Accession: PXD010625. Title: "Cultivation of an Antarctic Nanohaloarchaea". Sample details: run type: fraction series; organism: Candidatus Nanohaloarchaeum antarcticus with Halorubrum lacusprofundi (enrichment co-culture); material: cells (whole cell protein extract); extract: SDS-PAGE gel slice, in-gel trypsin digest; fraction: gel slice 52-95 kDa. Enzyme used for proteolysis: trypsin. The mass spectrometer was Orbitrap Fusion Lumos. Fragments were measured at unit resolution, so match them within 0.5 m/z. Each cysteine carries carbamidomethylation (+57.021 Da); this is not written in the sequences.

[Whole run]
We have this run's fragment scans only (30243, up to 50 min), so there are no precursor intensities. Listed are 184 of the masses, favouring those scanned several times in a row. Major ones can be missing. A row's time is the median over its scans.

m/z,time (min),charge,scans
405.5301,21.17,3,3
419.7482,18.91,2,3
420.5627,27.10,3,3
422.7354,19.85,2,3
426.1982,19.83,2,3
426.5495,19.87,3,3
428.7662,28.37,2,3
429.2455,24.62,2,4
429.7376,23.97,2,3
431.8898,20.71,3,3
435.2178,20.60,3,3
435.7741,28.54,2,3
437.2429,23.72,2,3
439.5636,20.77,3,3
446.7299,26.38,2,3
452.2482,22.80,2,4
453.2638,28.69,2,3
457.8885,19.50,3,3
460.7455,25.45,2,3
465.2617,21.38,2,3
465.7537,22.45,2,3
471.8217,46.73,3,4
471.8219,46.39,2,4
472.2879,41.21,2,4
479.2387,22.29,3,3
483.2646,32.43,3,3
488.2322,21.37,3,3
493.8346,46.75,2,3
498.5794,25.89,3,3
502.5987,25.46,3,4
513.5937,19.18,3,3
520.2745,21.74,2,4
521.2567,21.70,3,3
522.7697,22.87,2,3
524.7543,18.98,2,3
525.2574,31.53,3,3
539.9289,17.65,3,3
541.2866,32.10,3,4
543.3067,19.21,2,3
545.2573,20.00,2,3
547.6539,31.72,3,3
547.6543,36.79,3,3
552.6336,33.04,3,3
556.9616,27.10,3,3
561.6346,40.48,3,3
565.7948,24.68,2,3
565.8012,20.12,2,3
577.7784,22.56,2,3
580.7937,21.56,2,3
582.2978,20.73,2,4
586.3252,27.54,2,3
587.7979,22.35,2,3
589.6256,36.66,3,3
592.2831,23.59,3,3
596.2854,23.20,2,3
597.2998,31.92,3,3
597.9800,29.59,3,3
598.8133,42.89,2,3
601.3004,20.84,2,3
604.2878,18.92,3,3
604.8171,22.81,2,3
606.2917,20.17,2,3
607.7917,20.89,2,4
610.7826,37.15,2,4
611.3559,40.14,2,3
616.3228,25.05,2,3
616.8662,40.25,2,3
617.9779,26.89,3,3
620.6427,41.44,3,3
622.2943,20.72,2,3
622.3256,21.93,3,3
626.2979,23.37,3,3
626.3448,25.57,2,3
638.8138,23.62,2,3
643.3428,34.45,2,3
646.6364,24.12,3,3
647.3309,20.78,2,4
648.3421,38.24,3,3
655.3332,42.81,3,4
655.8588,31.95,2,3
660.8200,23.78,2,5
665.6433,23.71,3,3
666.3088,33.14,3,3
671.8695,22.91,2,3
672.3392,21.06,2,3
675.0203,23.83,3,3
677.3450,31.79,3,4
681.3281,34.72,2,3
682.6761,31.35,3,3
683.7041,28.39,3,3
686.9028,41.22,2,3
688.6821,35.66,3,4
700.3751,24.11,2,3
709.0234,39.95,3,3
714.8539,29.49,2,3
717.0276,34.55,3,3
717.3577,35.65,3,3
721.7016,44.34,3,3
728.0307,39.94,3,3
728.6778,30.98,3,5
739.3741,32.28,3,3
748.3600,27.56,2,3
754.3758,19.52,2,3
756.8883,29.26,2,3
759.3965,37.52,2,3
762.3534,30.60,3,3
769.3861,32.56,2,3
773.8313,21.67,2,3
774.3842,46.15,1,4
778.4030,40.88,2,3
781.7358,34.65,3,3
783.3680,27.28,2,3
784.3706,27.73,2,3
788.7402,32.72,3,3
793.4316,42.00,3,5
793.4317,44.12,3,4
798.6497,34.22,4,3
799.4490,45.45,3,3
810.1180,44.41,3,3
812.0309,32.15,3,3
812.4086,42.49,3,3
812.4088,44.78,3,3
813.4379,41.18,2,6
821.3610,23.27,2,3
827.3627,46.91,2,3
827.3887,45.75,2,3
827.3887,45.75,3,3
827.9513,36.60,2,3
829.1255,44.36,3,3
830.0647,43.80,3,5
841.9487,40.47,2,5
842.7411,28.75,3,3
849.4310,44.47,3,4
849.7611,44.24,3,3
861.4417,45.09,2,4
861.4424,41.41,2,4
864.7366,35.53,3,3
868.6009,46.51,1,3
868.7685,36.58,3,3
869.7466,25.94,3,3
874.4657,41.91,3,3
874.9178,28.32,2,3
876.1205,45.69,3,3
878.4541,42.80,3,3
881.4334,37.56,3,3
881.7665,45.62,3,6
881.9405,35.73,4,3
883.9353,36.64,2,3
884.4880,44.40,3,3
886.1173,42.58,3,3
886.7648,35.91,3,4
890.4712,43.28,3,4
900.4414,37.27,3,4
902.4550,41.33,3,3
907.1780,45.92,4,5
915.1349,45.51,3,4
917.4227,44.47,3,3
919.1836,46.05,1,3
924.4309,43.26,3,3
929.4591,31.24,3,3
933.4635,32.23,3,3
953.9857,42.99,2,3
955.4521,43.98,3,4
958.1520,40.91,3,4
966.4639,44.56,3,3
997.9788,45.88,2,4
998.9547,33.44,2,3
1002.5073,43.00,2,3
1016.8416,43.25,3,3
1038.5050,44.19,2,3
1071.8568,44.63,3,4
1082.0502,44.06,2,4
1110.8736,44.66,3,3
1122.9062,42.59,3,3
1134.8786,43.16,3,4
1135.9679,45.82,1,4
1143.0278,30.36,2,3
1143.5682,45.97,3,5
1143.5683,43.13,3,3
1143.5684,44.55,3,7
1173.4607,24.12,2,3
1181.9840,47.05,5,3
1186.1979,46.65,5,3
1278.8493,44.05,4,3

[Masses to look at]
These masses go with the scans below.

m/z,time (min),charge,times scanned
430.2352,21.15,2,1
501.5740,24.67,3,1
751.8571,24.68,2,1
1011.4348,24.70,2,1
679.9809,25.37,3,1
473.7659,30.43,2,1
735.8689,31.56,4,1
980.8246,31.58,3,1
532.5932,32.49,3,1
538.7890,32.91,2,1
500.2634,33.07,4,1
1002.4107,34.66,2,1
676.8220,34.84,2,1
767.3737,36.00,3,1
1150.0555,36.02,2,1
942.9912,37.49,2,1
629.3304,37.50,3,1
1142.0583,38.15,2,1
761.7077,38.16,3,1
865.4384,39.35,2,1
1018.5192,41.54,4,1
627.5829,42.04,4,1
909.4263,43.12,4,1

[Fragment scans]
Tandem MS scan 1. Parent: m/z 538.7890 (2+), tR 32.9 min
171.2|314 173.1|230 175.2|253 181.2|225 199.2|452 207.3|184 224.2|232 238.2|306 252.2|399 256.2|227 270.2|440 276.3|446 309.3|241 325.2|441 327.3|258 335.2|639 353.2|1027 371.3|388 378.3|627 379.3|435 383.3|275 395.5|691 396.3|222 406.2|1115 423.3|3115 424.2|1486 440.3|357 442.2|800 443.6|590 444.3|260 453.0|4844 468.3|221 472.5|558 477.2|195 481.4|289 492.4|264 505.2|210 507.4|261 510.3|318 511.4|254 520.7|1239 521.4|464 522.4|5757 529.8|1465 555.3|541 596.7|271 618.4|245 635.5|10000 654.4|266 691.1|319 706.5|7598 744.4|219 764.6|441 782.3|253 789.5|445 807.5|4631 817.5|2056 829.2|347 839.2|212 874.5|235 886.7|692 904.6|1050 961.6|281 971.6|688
Fragment annotation: y1 +R at 175.2 | y2 +T at 276.3 | y3 +F at 423.3 | y4 +V at 522.4 | y5 +L at 635.5 | y6 +A at 706.5 | y7 +T at 807.5 | y8 +P at 904.6 | y8++ at 453.0 | y9 +G at 961.6 | b2 +DG at 173.1 | b3 +P at 270.2 | b4 +T at 371.3 | b5 +A at 442.2 | b6 +L at 555.3 | b7 +V at 654.4 | y3-NH3 at 406.2 | y5-NH3 at 618.4 | y7-H2O at 789.5 | y8-H2O at 886.7 | b3-H2O at 252.2 | b4-H2O at 353.2 | precursor-H2O++ at 529.8
Match: DGPTALVFTR
ID confidence: 99%

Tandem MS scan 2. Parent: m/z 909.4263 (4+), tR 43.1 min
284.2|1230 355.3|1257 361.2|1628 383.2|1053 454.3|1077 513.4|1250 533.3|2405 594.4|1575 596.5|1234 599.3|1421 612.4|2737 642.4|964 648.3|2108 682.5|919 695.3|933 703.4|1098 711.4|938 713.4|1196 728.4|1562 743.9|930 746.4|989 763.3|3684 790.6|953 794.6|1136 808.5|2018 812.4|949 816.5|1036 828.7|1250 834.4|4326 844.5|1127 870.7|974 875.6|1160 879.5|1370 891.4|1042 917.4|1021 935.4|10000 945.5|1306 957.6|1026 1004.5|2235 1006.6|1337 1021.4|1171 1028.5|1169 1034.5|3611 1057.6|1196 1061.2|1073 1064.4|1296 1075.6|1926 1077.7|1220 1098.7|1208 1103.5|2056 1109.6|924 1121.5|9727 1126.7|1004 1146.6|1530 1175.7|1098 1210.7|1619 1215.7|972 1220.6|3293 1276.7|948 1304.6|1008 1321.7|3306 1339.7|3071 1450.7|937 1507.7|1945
Fragment annotation: y3 +GER at 361.2 | y5 +GD at 533.3 | y6 +D at 648.3 | y7 +D at 763.3 | y8 +A at 834.4 | y9 +T at 935.4 | y10 +V at 1034.5 | y11 +S at 1121.5 | y12 +V at 1220.6 | y13 +T at 1321.7 | y14 +E at 1450.7 | y15 +G at 1507.7 | b3 +LVA at 284.2 | b4 +V at 383.2 | b5 +A at 454.3 | b7 +GT at 612.4 | b9 +PV at 808.5 | b13 at 1210.7 | b14 +E at 1339.7 | b18++ at 879.5 | y9-H2O at 917.4 | y11-H2O at 1103.5 | y13-NH3 at 1304.6 | b7-H2O at 594.4 | b11-H2O at 1006.6 | b12-H2O at 1077.7 | b18-H2O++ at 870.7 | a4 or b8++ at 355.3
Match: LVAVAGTPVDTADEFEAAIADAGETVSVTADDGDGER
ID confidence: 99%

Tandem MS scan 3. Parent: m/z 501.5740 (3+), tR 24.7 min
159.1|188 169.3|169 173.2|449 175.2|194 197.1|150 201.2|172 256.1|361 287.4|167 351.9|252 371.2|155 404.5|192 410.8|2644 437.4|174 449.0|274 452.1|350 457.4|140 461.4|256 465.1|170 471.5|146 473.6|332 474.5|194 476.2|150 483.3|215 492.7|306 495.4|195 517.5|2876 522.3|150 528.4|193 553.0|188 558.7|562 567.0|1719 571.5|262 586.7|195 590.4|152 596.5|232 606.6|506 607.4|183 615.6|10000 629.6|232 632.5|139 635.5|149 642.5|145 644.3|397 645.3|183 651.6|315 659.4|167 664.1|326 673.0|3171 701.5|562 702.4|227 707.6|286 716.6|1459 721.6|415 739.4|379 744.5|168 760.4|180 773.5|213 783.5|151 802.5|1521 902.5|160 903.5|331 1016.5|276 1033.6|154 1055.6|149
Fragment annotation: y5++ at 351.9 | y7++ +ED at 473.6 | y8++ +S at 517.5 | y9++ +V at 567.0 | y10++ +P at 615.6 | y10+++ at 410.8 | y11++ +D at 673.0 | y11+++ at 449.0 | y12++ +S at 716.6 | y8-NH3 at 1016.5 | b3-H2O at 256.1 | b5-H2O at 452.1
Match: ASDPVSEDELRER
ID confidence: 99%

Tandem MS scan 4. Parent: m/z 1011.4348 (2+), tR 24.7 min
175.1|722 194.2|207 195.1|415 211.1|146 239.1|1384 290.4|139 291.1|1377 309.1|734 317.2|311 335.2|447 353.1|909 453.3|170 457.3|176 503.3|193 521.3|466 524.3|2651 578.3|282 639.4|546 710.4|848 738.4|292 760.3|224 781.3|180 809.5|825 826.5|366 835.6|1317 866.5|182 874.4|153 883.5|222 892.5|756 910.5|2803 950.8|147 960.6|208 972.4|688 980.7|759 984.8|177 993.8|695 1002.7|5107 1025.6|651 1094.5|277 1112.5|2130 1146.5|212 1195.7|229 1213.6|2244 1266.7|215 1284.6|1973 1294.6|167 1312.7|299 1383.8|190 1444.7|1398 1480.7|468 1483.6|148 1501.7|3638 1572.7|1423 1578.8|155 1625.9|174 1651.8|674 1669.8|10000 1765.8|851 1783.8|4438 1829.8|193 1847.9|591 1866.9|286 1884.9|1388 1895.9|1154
Fragment annotation: y1 +R at 175.1 | y3 +YD at 453.3 | y4 +A at 524.3 | y5 +D at 639.4 | y6 +A at 710.4 | y9 +DTV at 1025.6 | y12 +ATS at 1284.6 | y13 +C at 1444.7 | y14 +G at 1501.7 | y15 +A at 1572.7 | y16 +P at 1669.8 | y16++ at 835.6 | y17 +N at 1783.8 | y18 +T at 1884.9 | b2 +HT at 239.1 | b3 +N at 353.1 | b5 +PA at 521.3 | b6 +G at 578.3 | b7 +C at 738.4 | b13 at 1312.7 | b14 +A at 1383.8 | b18 at 1847.9 | y12-H2O at 1266.7 | y16-H2O at 1651.8 | y16-H2O++ at 826.5 | y17-H2O at 1765.8 | y17-H2O++ at 883.5 | y18-H2O at 1866.9 | b3-H2O at 335.2 | b5-H2O at 503.3 | b13-H2O at 1294.6 | b15-H2O at 1480.7 | b18-H2O at 1829.8 | y7 or b8 at 809.5 | y8 or b9 at 910.5 | y10 or b11 at 1112.5 | y11 or b12 at 1213.6 | precursor-H2O++ at 1002.7
Match: HTNPAGCATSDTVADAYDR
ID confidence: 99%

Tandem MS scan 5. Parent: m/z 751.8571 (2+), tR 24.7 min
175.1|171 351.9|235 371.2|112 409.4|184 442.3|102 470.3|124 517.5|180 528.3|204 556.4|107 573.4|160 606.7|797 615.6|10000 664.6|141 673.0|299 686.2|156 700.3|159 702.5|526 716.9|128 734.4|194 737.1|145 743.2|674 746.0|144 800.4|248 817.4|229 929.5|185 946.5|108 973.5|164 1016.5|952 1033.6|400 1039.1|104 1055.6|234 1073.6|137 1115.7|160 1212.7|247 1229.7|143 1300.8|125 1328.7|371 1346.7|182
Fragment annotation: y1 +R at 175.1 | y4 +LRE at 573.4 | y5 +E at 702.5 | y6 +D at 817.4 | y8 +SE at 1033.6 | y10++ +PV at 615.6 | y11++ +D at 673.0 | b4 at 371.2 | b5 +V at 470.3 | b12 at 1328.7 | y6-NH3 at 800.4 | y8-NH3 at 1016.5 | y10-NH3 at 1212.7 | precursor-H2O++ at 743.2
Match: ASDPVSEDELRER
ID confidence: 99%

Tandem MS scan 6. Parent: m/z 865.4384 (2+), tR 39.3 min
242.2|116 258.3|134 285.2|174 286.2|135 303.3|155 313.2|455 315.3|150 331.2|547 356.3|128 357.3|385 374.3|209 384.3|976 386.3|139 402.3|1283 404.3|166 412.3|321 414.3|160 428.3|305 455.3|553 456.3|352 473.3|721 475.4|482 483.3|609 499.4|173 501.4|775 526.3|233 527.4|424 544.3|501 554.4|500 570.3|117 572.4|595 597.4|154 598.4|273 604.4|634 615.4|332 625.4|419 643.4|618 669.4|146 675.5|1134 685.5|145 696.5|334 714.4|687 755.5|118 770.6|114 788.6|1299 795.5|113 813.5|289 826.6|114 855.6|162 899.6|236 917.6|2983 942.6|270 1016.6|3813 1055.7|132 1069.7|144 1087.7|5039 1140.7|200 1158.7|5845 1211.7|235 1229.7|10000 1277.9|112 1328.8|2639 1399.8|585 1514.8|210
Fragment annotation: none
Match: no reliable match

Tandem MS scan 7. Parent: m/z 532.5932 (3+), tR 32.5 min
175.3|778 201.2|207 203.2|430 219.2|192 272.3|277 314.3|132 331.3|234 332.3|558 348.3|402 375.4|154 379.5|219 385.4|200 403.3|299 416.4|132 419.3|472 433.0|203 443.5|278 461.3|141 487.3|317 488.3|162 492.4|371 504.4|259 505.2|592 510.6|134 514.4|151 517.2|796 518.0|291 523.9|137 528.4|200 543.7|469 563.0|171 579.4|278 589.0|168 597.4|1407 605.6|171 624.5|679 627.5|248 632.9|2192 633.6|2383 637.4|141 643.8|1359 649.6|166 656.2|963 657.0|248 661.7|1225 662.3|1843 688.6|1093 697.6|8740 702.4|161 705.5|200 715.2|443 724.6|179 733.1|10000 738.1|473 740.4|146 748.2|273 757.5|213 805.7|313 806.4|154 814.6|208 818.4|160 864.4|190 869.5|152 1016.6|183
Fragment annotation: y2 +RR at 331.3 | y6 at 757.5 | y6++ at 379.5 | y9++ +CFE at 597.4 | y10++ +A at 632.9 | y11++ +E at 697.6 | y12++ +A at 733.1 | b2 +MA at 203.2 | b3 +E at 332.3 | b4 +A at 403.3 | y5-NH3 at 627.5 | y11-H2O++ at 688.6
Match: MAEACFELALERR
ID confidence: 99%

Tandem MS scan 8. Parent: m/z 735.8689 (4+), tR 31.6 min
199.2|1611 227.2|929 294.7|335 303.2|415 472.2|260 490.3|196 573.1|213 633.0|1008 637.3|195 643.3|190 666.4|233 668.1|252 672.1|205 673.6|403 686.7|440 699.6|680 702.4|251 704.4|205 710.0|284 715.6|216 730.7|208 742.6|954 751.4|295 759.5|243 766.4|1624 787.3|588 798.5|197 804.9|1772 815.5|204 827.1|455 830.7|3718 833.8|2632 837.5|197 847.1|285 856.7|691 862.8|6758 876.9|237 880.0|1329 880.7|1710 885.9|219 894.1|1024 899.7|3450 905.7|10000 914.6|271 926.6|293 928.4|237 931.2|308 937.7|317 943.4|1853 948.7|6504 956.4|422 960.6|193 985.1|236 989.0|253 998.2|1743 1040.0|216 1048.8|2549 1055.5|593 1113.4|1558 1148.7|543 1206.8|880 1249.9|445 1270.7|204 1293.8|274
Fragment annotation: y2 +QR at 303.2 | y4++ +RE at 294.7 | y13++ at 751.4 | y15++ +SA at 830.7 | y16++ +V at 880.0 | y17++ +H at 948.7 | y17+++ at 633.0 | y18++ +V at 998.2 | y19++ +T at 1048.8 | y20++ +E at 1113.4 | y21++ +A at 1148.7 | y21+++ at 766.4 | y22+++ +D at 804.9 | y23++ +S at 1249.9 | y23+++ at 833.8 | y24+++ +S at 862.8 | y25+++ +E at 905.7 | y26+++ +L at 943.4 | b2 +LL at 227.2 | y6-NH3 at 815.5 | y25-H2O+++ at 899.7 | b9-H2O at 928.4 | a2 at 199.2 | y20+++ or y13-H2O++ at 742.6
Match: LLESSDAETVHVSAETGLVAVEDREQR
ID confidence: 99%

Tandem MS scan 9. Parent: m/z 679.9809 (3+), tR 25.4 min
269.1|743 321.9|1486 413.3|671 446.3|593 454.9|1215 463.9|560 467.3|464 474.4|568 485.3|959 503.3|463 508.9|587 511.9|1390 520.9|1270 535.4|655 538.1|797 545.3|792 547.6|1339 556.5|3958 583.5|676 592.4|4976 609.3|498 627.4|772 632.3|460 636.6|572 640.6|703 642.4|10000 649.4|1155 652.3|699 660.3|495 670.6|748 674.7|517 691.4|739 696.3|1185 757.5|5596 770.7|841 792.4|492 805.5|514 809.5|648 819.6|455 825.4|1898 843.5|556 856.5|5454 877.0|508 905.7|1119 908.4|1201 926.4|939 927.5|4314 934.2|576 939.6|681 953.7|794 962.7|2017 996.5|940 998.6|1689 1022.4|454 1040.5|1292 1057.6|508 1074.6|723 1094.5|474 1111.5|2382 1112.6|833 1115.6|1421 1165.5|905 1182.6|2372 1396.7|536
Fragment annotation: y4 at 474.4 | y5 +A at 545.3 | y6 +P at 642.4 | y6++ at 321.9 | y7 +D at 757.5 | y8 +V at 856.5 | y9 +A at 927.5 | y10 +A at 998.6 | b2 +MH at 269.1 | b4 +SE at 485.3 | b6 +PN at 696.3 | b7 +E at 825.4 | b7++ at 413.3 | b8 +T at 926.4 | b8++ at 463.9 | b9 +N at 1040.5 | b9++ at 520.9 | b10 +A at 1111.5 | b10++ at 556.5 | b11 +A at 1182.6 | b13 +VD at 1396.7 | b4-H2O at 467.3 | b8-H2O at 908.4 | b9-H2O at 1022.4 | b9-H2O++ at 511.9 | b11-NH3 at 1165.5 | b12-H2O++ at 632.3 | b16-H2O++ at 809.5
Match: MHSEPNETNAAVDPAAVER
ID confidence: 99%

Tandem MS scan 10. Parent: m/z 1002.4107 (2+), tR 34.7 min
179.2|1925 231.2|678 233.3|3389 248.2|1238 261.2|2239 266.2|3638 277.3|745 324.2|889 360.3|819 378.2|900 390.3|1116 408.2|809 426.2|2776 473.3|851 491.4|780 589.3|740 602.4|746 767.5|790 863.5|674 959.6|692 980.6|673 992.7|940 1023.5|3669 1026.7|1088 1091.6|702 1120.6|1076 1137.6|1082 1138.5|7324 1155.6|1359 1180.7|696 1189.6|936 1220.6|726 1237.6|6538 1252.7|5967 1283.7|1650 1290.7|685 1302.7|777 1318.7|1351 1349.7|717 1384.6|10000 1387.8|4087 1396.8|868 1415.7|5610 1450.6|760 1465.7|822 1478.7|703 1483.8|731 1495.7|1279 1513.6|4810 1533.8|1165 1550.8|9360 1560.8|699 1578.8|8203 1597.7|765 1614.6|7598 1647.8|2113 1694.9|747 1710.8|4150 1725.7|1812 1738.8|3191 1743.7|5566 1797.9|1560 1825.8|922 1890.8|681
Fragment annotation: y1 +C at 179.2 | y2 +S at 266.2 | y3 +C at 426.2 | y4 +Y at 589.3 | y7 +RDY at 1023.5 | y8 +D at 1138.5 | y9 +V at 1237.6 | y10 +F at 1384.6 | y11 +E at 1513.6 | y12 +T at 1614.6 | y13 +E at 1743.7 | y14 +F at 1890.8 | b2 +LF at 261.2 | b3 +E at 390.3 | b4 +T at 491.4 | b6 +EF at 767.5 | b9 +VDR at 1137.6 | b10 +D at 1252.7 | b11 +Y at 1415.7 | b12 +Y at 1578.8 | b13 +C at 1738.8 | b14 +S at 1825.8 | y2-H2O at 248.2 | y3-H2O at 408.2 | y9-NH3 at 1220.6 | y11-H2O at 1495.7 | y12-NH3 at 1597.7 | y13-H2O at 1725.7 | y13-H2O++ at 863.5 | b4-H2O at 473.3 | b5-H2O at 602.4 | b9-NH3 at 1120.6 | b12-H2O at 1560.8 | a2 at 233.3 | a11 at 1387.8 | a14 at 1797.9
Match: LFETEFVDRDYYCSC
ID confidence: 99%

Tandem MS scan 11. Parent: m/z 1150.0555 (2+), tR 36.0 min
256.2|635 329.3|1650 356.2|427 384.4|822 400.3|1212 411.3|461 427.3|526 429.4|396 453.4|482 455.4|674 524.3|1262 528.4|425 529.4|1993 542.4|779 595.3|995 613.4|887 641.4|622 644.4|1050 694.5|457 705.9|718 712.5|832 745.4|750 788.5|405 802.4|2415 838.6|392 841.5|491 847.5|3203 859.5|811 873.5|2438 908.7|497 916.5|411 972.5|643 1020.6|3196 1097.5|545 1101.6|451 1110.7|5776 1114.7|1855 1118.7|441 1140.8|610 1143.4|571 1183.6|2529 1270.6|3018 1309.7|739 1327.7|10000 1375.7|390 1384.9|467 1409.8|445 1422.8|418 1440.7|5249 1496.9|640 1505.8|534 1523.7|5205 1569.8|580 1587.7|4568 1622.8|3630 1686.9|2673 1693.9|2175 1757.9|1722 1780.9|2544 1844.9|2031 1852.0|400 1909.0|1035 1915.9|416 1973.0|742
Fragment annotation: y3 +PGR at 329.3 | y4 +A at 400.3 | y5 +E at 529.4 | y6 +D at 644.4 | y7 +T at 745.4 | y8 +G at 802.4 | y9 +A at 873.5 | y10 +F at 1020.6 | y11 +Y at 1183.6 | y12 +S at 1270.6 | y13 +G at 1327.7 | y14 +L at 1440.7 | y15 +M[+15.9949] at 1587.7 | y16 +V at 1686.9 | y17 +A at 1757.9 | y18 +S at 1844.9 | y19 +A at 1915.9 | y20 +G at 1973.0 | y23++ +LAA at 1114.7 | b3 +ALA at 256.2 | b5 +AG at 384.4 | b6 +A at 455.4 | b7 +S at 542.4 | b8 +A at 613.4 | b9 +V at 712.5 | b10 +M[+15.9949] at 859.5 | b11 +L at 972.5 | y13-H2O at 1309.7 | y14-H2O at 1422.8 | y15-H2O at 1569.8 | b7-H2O at 524.3 | b8-H2O at 595.3 | b9-H2O at 694.5 | b10-H2O at 841.5 | b15-NH3 at 1409.8 | a5 at 356.2 | a6 at 427.3
Match: ALAAGASAVM[+15.9949]LGSYFAGTDEAPGR
ID confidence: 99%

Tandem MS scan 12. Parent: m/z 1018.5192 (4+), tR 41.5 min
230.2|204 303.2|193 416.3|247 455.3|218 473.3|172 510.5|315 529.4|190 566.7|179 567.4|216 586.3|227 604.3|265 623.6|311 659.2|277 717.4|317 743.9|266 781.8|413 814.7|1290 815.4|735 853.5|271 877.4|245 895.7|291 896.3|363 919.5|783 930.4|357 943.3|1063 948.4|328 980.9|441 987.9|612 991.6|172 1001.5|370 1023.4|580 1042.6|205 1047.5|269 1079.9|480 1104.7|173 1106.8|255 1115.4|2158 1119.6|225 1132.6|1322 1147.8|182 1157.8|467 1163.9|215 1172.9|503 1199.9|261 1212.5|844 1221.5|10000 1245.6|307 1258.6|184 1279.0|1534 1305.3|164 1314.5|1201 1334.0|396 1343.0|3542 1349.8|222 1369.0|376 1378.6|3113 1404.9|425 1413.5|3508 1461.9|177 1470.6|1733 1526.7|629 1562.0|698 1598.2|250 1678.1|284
Fragment annotation: y13 at 1562.0 | y18++ at 1023.4 | y20++ +AL at 1115.4 | y20+++ at 743.9 | y21++ +D at 1172.9 | y22++ +P at 1221.5 | y22+++ at 814.7 | y23++ +D at 1279.0 | y24++ +A at 1314.5 | y25++ +G at 1343.0 | y25+++ at 895.7 | y26++ +A at 1378.6 | y27++ +A at 1413.5 | y27+++ at 943.3 | y28++ +I at 1470.6 | y29++ +L at 1526.7 | y31++ +AA at 1598.2 | y32++ +C at 1678.1 | b6 at 473.3 | b7 +M at 604.3 | b8 +I at 717.4 | b9 +C at 877.4 | b12 +AAL at 1132.6 | b13 +I at 1245.6 | b6-H2O at 455.3 | b7-H2O at 586.3 | b10-H2O at 930.4 | b11-H2O at 1001.5 | y22-H2O++ or y22-NH3++ at 1212.5
Match: TGAAGDMICAALIAAGADPDALAPVTDRLPVRYEIGETTK
ID confidence: 99%

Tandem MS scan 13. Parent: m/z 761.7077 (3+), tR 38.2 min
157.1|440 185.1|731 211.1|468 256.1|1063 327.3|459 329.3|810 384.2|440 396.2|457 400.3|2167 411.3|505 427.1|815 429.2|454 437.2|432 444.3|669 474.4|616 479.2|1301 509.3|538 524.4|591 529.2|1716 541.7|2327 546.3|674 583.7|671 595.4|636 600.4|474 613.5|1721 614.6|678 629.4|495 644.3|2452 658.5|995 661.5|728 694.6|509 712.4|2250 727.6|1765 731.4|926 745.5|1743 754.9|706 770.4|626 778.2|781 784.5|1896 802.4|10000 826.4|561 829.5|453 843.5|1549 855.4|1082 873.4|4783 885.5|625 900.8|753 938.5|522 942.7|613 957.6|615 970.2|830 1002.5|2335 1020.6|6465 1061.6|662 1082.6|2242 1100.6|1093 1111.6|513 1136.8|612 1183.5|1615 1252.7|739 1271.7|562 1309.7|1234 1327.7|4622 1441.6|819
Relative to scan 11, this peptide measures about 16.00 Da lighter. Shared peaks include scan 11's y5, y6, y7, y8, y9, y10, y11 and y13. Shifted by that mass: scan 11's b10 to 843.5.
Fragment annotation: y3 +PGR at 329.3 | y4 +A at 400.3 | y5 +E at 529.2 | y6 +D at 644.3 | y7 +T at 745.5 | y8 +G at 802.4 | y9 +A at 873.4 | y10 +F at 1020.6 | y11 +Y at 1183.5 | y13 +GS at 1327.7 | b2 +AL at 185.1 | b3 +A at 256.1 | b4 +A at 327.3 | b5 +G at 384.2 | b9 at 712.4 | b10 +M at 843.5 | b13 +LGS at 1100.6 | y9-H2O at 855.4 | y10-H2O at 1002.5 | b7-H2O at 524.4 | b8-H2O at 595.4 | b11-H2O at 938.5 | b13-H2O at 1082.6 | b13-H2O++ at 541.7
Match: ALAAGASAVMLGSYFAGTDEAPGR
ID confidence: 99%

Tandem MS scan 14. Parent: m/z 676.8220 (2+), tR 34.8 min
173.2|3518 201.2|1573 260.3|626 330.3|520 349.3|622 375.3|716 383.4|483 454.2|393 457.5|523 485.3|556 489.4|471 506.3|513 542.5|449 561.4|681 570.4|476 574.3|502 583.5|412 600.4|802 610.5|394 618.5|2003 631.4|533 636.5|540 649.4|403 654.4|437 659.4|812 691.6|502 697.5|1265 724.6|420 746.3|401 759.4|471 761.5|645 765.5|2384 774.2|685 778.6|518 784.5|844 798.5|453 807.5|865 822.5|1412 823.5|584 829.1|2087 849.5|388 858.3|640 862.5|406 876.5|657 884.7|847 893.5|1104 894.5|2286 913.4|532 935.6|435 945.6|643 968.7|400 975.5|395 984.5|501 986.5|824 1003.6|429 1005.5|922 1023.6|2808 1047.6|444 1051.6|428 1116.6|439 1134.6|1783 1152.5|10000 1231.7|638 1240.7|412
Fragment annotation: y2 +LK at 260.3 | y3 +D at 375.3 | y4 +W at 561.4 | y5 +G at 618.5 | y6 +F at 765.5 | y6++ at 383.4 | y7 +E at 894.5 | y8 +E at 1023.6 | y9 +E at 1152.5 | b2 +TV at 201.2 | b3 +E at 330.3 | y5-H2O at 600.4 | y7-H2O at 876.5 | y8-H2O at 1005.5 | y9-H2O at 1134.6 | b5-H2O at 570.4 | a2 at 173.2
Match: TVEEEFGWDLK
ID confidence: 99%

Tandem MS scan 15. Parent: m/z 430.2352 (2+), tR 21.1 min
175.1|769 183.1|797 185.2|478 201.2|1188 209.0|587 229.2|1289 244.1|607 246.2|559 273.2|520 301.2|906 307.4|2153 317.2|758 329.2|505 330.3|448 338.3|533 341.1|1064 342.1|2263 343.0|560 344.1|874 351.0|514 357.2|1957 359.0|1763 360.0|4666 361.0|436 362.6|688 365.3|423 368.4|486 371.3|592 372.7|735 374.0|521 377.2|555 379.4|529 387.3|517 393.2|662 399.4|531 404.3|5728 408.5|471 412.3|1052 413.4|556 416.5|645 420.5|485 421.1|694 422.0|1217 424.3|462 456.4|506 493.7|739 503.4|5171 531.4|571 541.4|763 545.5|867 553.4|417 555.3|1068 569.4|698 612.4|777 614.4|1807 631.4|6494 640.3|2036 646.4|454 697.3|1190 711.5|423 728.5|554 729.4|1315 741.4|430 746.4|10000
Fragment annotation: y1 +R at 175.1 | y2 +A at 246.2 | y3 +A at 317.2 | y4 +S at 404.3 | y5 +V at 503.4 | y6 +Q at 631.4 | y7 +D at 746.4 | b3 +IDQ at 357.2 | b4 +V at 456.4 | b6 +SA at 614.4 | y6-H2O++ at 307.4 | y7-H2O at 728.5 | y7-NH3 at 729.4 | a2 at 201.2 | a3 at 329.2 | b2 or y2-NH3 at 229.2
Match: IDQVSAAR
ID confidence: 99%

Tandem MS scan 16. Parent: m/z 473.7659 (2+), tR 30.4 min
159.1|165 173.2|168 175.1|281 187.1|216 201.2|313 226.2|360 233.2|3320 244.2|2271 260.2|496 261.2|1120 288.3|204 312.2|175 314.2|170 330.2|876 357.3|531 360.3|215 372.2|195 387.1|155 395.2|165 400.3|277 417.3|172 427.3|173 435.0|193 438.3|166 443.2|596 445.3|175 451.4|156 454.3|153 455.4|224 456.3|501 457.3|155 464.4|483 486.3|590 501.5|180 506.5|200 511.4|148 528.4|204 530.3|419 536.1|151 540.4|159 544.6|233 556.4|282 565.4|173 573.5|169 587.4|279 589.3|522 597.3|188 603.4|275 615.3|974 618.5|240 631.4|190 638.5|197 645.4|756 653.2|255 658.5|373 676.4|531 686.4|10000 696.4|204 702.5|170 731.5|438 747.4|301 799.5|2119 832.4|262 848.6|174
Fragment annotation: y2 +PK at 244.2 | y3 +L at 357.3 | y4 +E at 486.3 | y5 +E at 615.3 | y6 +A at 686.4 | y7 +L at 799.5 | y7++ at 400.3 | b2 +FL at 261.2 | y2-H2O at 226.2 | b4-H2O at 443.2 | a2 at 233.2
Match: FLAEELPK
ID confidence: 98%

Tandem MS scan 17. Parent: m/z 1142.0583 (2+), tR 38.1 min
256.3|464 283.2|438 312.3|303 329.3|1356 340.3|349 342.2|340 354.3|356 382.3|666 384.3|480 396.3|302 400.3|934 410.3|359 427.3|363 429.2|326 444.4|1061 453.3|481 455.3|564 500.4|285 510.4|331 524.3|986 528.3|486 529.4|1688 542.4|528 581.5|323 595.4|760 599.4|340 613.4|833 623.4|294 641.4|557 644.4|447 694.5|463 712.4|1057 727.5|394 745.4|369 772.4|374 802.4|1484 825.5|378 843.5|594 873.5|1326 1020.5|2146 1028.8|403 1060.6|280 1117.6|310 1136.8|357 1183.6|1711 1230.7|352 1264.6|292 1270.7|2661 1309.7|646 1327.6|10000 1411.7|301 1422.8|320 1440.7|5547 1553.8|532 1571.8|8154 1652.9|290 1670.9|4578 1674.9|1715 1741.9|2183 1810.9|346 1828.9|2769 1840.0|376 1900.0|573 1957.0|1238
The same neutral mass as scan 13, at another charge and at about the same time. The peaks in common include scan 13's y5, y6, y7, y8, y9, y10, y11 and y13.
Fragment annotation: y3 +PGR at 329.3 | y4 +A at 400.3 | y5 +E at 529.4 | y6 +D at 644.4 | y7 +T at 745.4 | y8 +G at 802.4 | y9 +A at 873.5 | y10 +F at 1020.5 | y11 +Y at 1183.6 | y12 +S at 1270.7 | y13 +G at 1327.6 | y14 +L at 1440.7 | y15 +M at 1571.8 | y16 +V at 1670.9 | y17 +A at 1741.9 | y18 +S at 1828.9 | y19 +A at 1900.0 | y20 +G at 1957.0 | b3 +ALA at 256.3 | b5 +AG at 384.3 | b6 +A at 455.3 | b7 +S at 542.4 | b8 +A at 613.4 | b9 +V at 712.4 | b10 +M at 843.5 | y3-NH3 at 312.3 | y4-H2O at 382.3 | y7-H2O at 727.5 | y13-H2O at 1309.7 | y14-H2O at 1422.8 | y15-H2O at 1553.8 | y16-H2O at 1652.9 | y18-H2O at 1810.9 | b7-H2O at 524.3 | b8-H2O at 595.4 | b9-H2O at 694.5 | b10-H2O at 825.5 | a6 at 427.3
Match: ALAAGASAVMLGSYFAGTDEAPGR
ID confidence: 99%

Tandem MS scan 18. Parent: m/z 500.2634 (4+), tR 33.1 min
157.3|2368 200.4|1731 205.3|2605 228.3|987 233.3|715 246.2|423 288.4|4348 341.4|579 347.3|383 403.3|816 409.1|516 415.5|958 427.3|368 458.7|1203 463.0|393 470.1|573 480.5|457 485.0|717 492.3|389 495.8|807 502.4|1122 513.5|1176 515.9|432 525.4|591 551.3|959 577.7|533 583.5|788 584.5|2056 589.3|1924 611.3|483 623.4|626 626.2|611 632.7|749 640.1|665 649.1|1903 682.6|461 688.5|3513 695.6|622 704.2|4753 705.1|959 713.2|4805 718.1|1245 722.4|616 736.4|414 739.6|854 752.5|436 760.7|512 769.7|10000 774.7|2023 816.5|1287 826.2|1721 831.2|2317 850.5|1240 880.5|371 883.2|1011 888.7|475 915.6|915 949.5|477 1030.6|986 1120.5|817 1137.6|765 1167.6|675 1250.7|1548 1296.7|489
Fragment annotation: y2 +LR at 288.4 | y3 +D at 403.3 | y4 +V at 502.4 | y5 +W at 688.5 | y6 +K at 816.5 | y7 +V at 915.6 | y7++ at 458.7 | y8 +D at 1030.6 | y8++ at 515.9 | y9 +H at 1167.6 | y9++ at 584.5 | y10 +E at 1296.7 | y10++ at 649.1 | y11++ +Q at 713.2 | y12++ +I at 769.7 | y12+++ at 513.5 | y13++ +L at 826.2 | y13+++ at 551.3 | y14++ +N at 883.2 | y14+++ at 589.3 | b2 +TM at 233.3 | b3 +N at 347.3 | b8-H2O at 949.5 | b12-H2O++ at 739.6 | precursor-H2O++++ at 495.8
Match: TMNLIQEHDVKWVDLR via the M+1 peak
ID confidence: 99%

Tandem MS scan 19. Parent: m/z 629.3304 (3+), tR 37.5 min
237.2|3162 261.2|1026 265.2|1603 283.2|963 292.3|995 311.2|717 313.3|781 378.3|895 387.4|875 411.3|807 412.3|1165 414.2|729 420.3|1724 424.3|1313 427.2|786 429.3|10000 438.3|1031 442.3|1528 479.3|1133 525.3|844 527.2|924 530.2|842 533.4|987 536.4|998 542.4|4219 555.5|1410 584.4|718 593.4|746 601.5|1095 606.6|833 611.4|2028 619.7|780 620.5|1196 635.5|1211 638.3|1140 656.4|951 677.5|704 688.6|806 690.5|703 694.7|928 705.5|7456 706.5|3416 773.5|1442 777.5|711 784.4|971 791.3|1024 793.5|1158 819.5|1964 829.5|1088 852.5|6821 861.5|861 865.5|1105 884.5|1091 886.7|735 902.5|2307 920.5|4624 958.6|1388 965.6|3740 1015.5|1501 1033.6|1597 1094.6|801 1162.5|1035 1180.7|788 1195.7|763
Fragment annotation: y2 +NK at 261.2 | y4 +PA at 429.3 | y5 +L at 542.4 | y6 +Y at 705.5 | y7 +F at 852.5 | y8 +L at 965.6 | y9 +E at 1094.6 | y10 +T at 1195.7 | b2 +TY at 265.2 | b3 +L at 378.3 | b4 +T at 479.3 | b6 +PN at 690.5 | b7 +T at 791.3 | b8 +E at 920.5 | b9 +L at 1033.6 | b10 +F at 1180.7 | b13++ +YLP at 777.5 | y4-H2O at 411.3 | y4-NH3 at 412.3 | b7-H2O at 773.5 | b8-H2O at 902.5 | b9-H2O at 1015.5 | a2 at 237.2 | y6 M+1 at 706.5
Match: TYLTPNTELFYLPANK via the M+1 peak
ID confidence: 99%

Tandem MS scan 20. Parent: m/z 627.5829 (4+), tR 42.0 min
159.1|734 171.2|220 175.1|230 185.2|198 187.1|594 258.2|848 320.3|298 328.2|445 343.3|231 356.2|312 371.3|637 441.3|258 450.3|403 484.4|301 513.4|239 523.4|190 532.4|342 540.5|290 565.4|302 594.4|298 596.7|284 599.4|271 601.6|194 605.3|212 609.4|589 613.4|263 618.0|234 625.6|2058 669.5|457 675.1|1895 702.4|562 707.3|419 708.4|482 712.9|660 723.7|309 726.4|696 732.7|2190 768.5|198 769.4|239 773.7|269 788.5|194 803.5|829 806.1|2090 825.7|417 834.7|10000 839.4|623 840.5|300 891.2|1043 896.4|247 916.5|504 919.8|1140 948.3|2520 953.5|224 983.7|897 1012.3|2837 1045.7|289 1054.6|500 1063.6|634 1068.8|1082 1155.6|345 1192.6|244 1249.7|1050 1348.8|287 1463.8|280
Fragment annotation: y1 +R at 175.1 | y3 +FK at 450.3 | y4 +D at 565.4 | y5 +H at 702.4 | y6 +T at 803.5 | y7 +L at 916.5 | y8 +F at 1063.6 | y8++ at 532.4 | y9 +E at 1192.6 | y10 +G at 1249.7 | y10++ at 625.6 | y11 +V at 1348.8 | y12 +D at 1463.8 | y12++ at 732.7 | y13++ +F at 806.1 | y14++ +G at 834.7 | y15++ +I at 891.2 | y16++ +G at 919.8 | y17++ +G at 948.3 | y18++ +A at 983.7 | y19++ +G at 1012.3 | y20++ +L at 1068.8 | b2 +SV at 187.1 | b3 +A at 258.2 | b4 +I at 371.3 | b5 +L at 484.4 | b8 +GAG at 669.5 | b9 +G at 726.4 | b10 +I at 839.4 | b6-H2O at 523.4 | b9-H2O at 708.4 | a2 at 159.1 | a4 at 343.3 | y19+++ or y11++ at 675.1 | b10 M+1 at 840.5
Match: SVAILGAGGIGFDVGEFLTHDFKR via the M+1 peak
ID confidence: 99%

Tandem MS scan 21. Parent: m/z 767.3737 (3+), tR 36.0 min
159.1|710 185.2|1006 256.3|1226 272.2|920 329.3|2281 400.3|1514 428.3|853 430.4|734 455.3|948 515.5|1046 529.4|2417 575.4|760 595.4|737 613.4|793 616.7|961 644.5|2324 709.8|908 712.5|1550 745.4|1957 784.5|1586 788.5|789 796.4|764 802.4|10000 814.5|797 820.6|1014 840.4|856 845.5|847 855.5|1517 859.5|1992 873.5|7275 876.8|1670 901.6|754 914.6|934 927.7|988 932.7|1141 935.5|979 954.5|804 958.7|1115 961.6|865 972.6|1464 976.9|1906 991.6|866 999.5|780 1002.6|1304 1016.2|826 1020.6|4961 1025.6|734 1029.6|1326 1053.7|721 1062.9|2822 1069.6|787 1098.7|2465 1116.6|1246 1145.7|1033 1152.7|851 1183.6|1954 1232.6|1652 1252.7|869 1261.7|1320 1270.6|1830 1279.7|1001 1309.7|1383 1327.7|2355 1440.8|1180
Fragment annotation: y3 +PGR at 329.3 | y4 +A at 400.3 | y5 +E at 529.4 | y6 +D at 644.5 | y7 +T at 745.4 | y8 +G at 802.4 | y9 +A at 873.5 | y10 +F at 1020.6 | y11 +Y at 1183.6 | y12 +S at 1270.6 | y13 +G at 1327.7 | y14 +L at 1440.8 | y19++ at 958.7 | b2 +AL at 185.2 | b3 +A at 256.3 | b6 +AGA at 455.3 | b8 +SA at 613.4 | b9 +V at 712.5 | b10 +M[+15.9949] at 859.5 | b10++ at 430.4 | b11 +L at 972.6 | b12 +G at 1029.6 | b12++ at 515.5 | b13 +S at 1116.6 | b14 +Y at 1279.7 | y8-H2O at 784.5 | y9-H2O at 855.5 | y10-H2O at 1002.6 | y12-H2O at 1252.7 | y13-H2O at 1309.7 | b8-H2O at 595.4 | b13-H2O at 1098.7 | b14-H2O at 1261.7 | b22-H2O++ at 1025.6
Match: ALAAGASAVM[+15.9949]LGSYFAGTDEAPGR via the M+1 peak
ID confidence: 99%

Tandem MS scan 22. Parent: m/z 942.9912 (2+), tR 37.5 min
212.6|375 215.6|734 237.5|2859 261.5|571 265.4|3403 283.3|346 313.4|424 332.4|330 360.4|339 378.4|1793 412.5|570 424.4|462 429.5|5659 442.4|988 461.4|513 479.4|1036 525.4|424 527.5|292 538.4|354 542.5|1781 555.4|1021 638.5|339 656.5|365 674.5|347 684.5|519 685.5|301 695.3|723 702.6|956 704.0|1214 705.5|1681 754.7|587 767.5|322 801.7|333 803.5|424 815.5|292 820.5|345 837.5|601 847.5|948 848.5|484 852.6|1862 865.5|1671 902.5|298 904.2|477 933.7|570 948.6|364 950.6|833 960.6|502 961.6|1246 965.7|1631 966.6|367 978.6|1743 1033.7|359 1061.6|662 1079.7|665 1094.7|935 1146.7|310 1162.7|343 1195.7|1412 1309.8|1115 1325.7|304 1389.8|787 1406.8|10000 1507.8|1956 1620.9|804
Fragment annotation: y3 +ANK at 332.4 | y4 +P at 429.5 | y5 +L at 542.5 | y6 +Y at 705.5 | y7 +F at 852.6 | y8 +L at 965.7 | y9 +E at 1094.7 | y10 +T at 1195.7 | y11 +N at 1309.8 | y12 +P at 1406.8 | y12++ at 704.0 | y13 +T at 1507.8 | y13++ at 754.7 | y14 +L at 1620.9 | b2 +TY at 265.4 | b3 +L at 378.4 | b4 +T at 479.4 | b9 at 1033.7 | y4-NH3 at 412.5 | y5-NH3 at 525.4 | y8-NH3 at 948.6 | y12-NH3 at 1389.8 | b3-H2O at 360.4 | b4-H2O at 461.4 | b8-H2O at 902.5 | b10-H2O at 1162.7 | b11-H2O at 1325.7 | y8 M+1 at 966.6
Match: TYLTPNTELFYLPANK
ID confidence: 99%

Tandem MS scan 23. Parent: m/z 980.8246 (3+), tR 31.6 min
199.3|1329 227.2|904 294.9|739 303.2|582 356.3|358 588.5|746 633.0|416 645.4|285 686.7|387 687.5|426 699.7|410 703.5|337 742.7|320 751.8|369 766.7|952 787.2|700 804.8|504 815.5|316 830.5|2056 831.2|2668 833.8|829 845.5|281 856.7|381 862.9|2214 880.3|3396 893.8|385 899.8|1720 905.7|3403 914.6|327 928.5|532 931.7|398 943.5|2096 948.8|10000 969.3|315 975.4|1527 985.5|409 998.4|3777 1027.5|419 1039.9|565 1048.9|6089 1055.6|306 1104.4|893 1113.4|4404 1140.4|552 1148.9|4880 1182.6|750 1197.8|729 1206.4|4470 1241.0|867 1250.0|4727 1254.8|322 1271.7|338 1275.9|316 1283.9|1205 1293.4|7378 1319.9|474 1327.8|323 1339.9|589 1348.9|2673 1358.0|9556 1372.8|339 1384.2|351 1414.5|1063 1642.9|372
The same neutral mass as scan 8, at another charge and at about the same time. Shared peaks include that scan's y19++, y20++, y21++, y23++, y23+++, y24+++, y25+++ and y26+++.
Fragment annotation: y2 +QR at 303.2 | y4 +RE at 588.5 | y4++ at 294.9 | y5 +D at 703.5 | y11 at 1271.7 | y12 +T at 1372.8 | y14++ +AE at 787.2 | y15++ +S at 830.5 | y17++ +HV at 948.8 | y18++ +V at 998.4 | y19++ +T at 1048.9 | y20++ +E at 1113.4 | y21++ +A at 1148.9 | y22++ +D at 1206.4 | y23++ +S at 1250.0 | y23+++ at 833.8 | y24++ +S at 1293.4 | y24+++ at 862.9 | y25++ +E at 1358.0 | y25+++ at 905.7 | y26++ +L at 1414.5 | y26+++ at 943.5 | b2 +LL at 227.2 | b3 +E at 356.3 | b6 +SSD at 645.4 | b8 +AE at 845.5 | b11 +TVH at 1182.6 | b25++ at 1319.9 | y6-NH3 at 815.5 | y8-NH3 at 985.5 | y25-H2O++ at 1348.9 | b9-H2O at 928.5 | b10-H2O at 1027.5 | a2 at 199.3 | y16++ or b25+++ at 880.3 | y25-H2O+++ or y25-NH3+++ at 899.8 | y20-H2O++ or y20-NH3++ at 1104.4 | y23-H2O++ or y23-NH3++ at 1241.0
Match: LLESSDAETVHVSAETGLVAVEDREQR
ID confidence: 99%

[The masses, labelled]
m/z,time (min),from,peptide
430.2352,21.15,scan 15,IDQVSAAR
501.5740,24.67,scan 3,ASDPVSEDELRER
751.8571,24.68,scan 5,ASDPVSEDELRER
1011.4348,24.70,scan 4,HTNPAGCATSDTVADAYDR
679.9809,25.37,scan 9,MHSEPNETNAAVDPAAVER
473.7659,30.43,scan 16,FLAEELPK
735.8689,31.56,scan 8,LLESSDAETVHVSAETGLVAVEDREQR
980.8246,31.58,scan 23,LLESSDAETVHVSAETGLVAVEDREQR
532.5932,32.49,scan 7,MAEACFELALERR
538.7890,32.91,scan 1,DGPTALVFTR
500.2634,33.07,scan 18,TMNLIQEHDVKWVDLR via the M+1 peak
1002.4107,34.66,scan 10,LFETEFVDRDYYCSC
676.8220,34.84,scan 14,TVEEEFGWDLK
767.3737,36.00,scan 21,ALAAGASAVM[+15.9949]LGSYFAGTDEAPGR via the M+1 peak
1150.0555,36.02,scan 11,ALAAGASAVM[+15.9949]LGSYFAGTDEAPGR
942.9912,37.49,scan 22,TYLTPNTELFYLPANK
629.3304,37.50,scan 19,TYLTPNTELFYLPANK via the M+1 peak
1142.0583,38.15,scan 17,ALAAGASAVMLGSYFAGTDEAPGR
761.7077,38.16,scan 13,ALAAGASAVMLGSYFAGTDEAPGR
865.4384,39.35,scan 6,unknown
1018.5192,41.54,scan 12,TGAAGDMICAALIAAGADPDALAPVTDRLPVRYEIGETTK
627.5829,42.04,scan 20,SVAILGAGGIGFDVGEFLTHDFKR via the M+1 peak
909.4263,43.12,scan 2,LVAVAGTPVDTADEFEAAIADAGETVSVTADDGDGER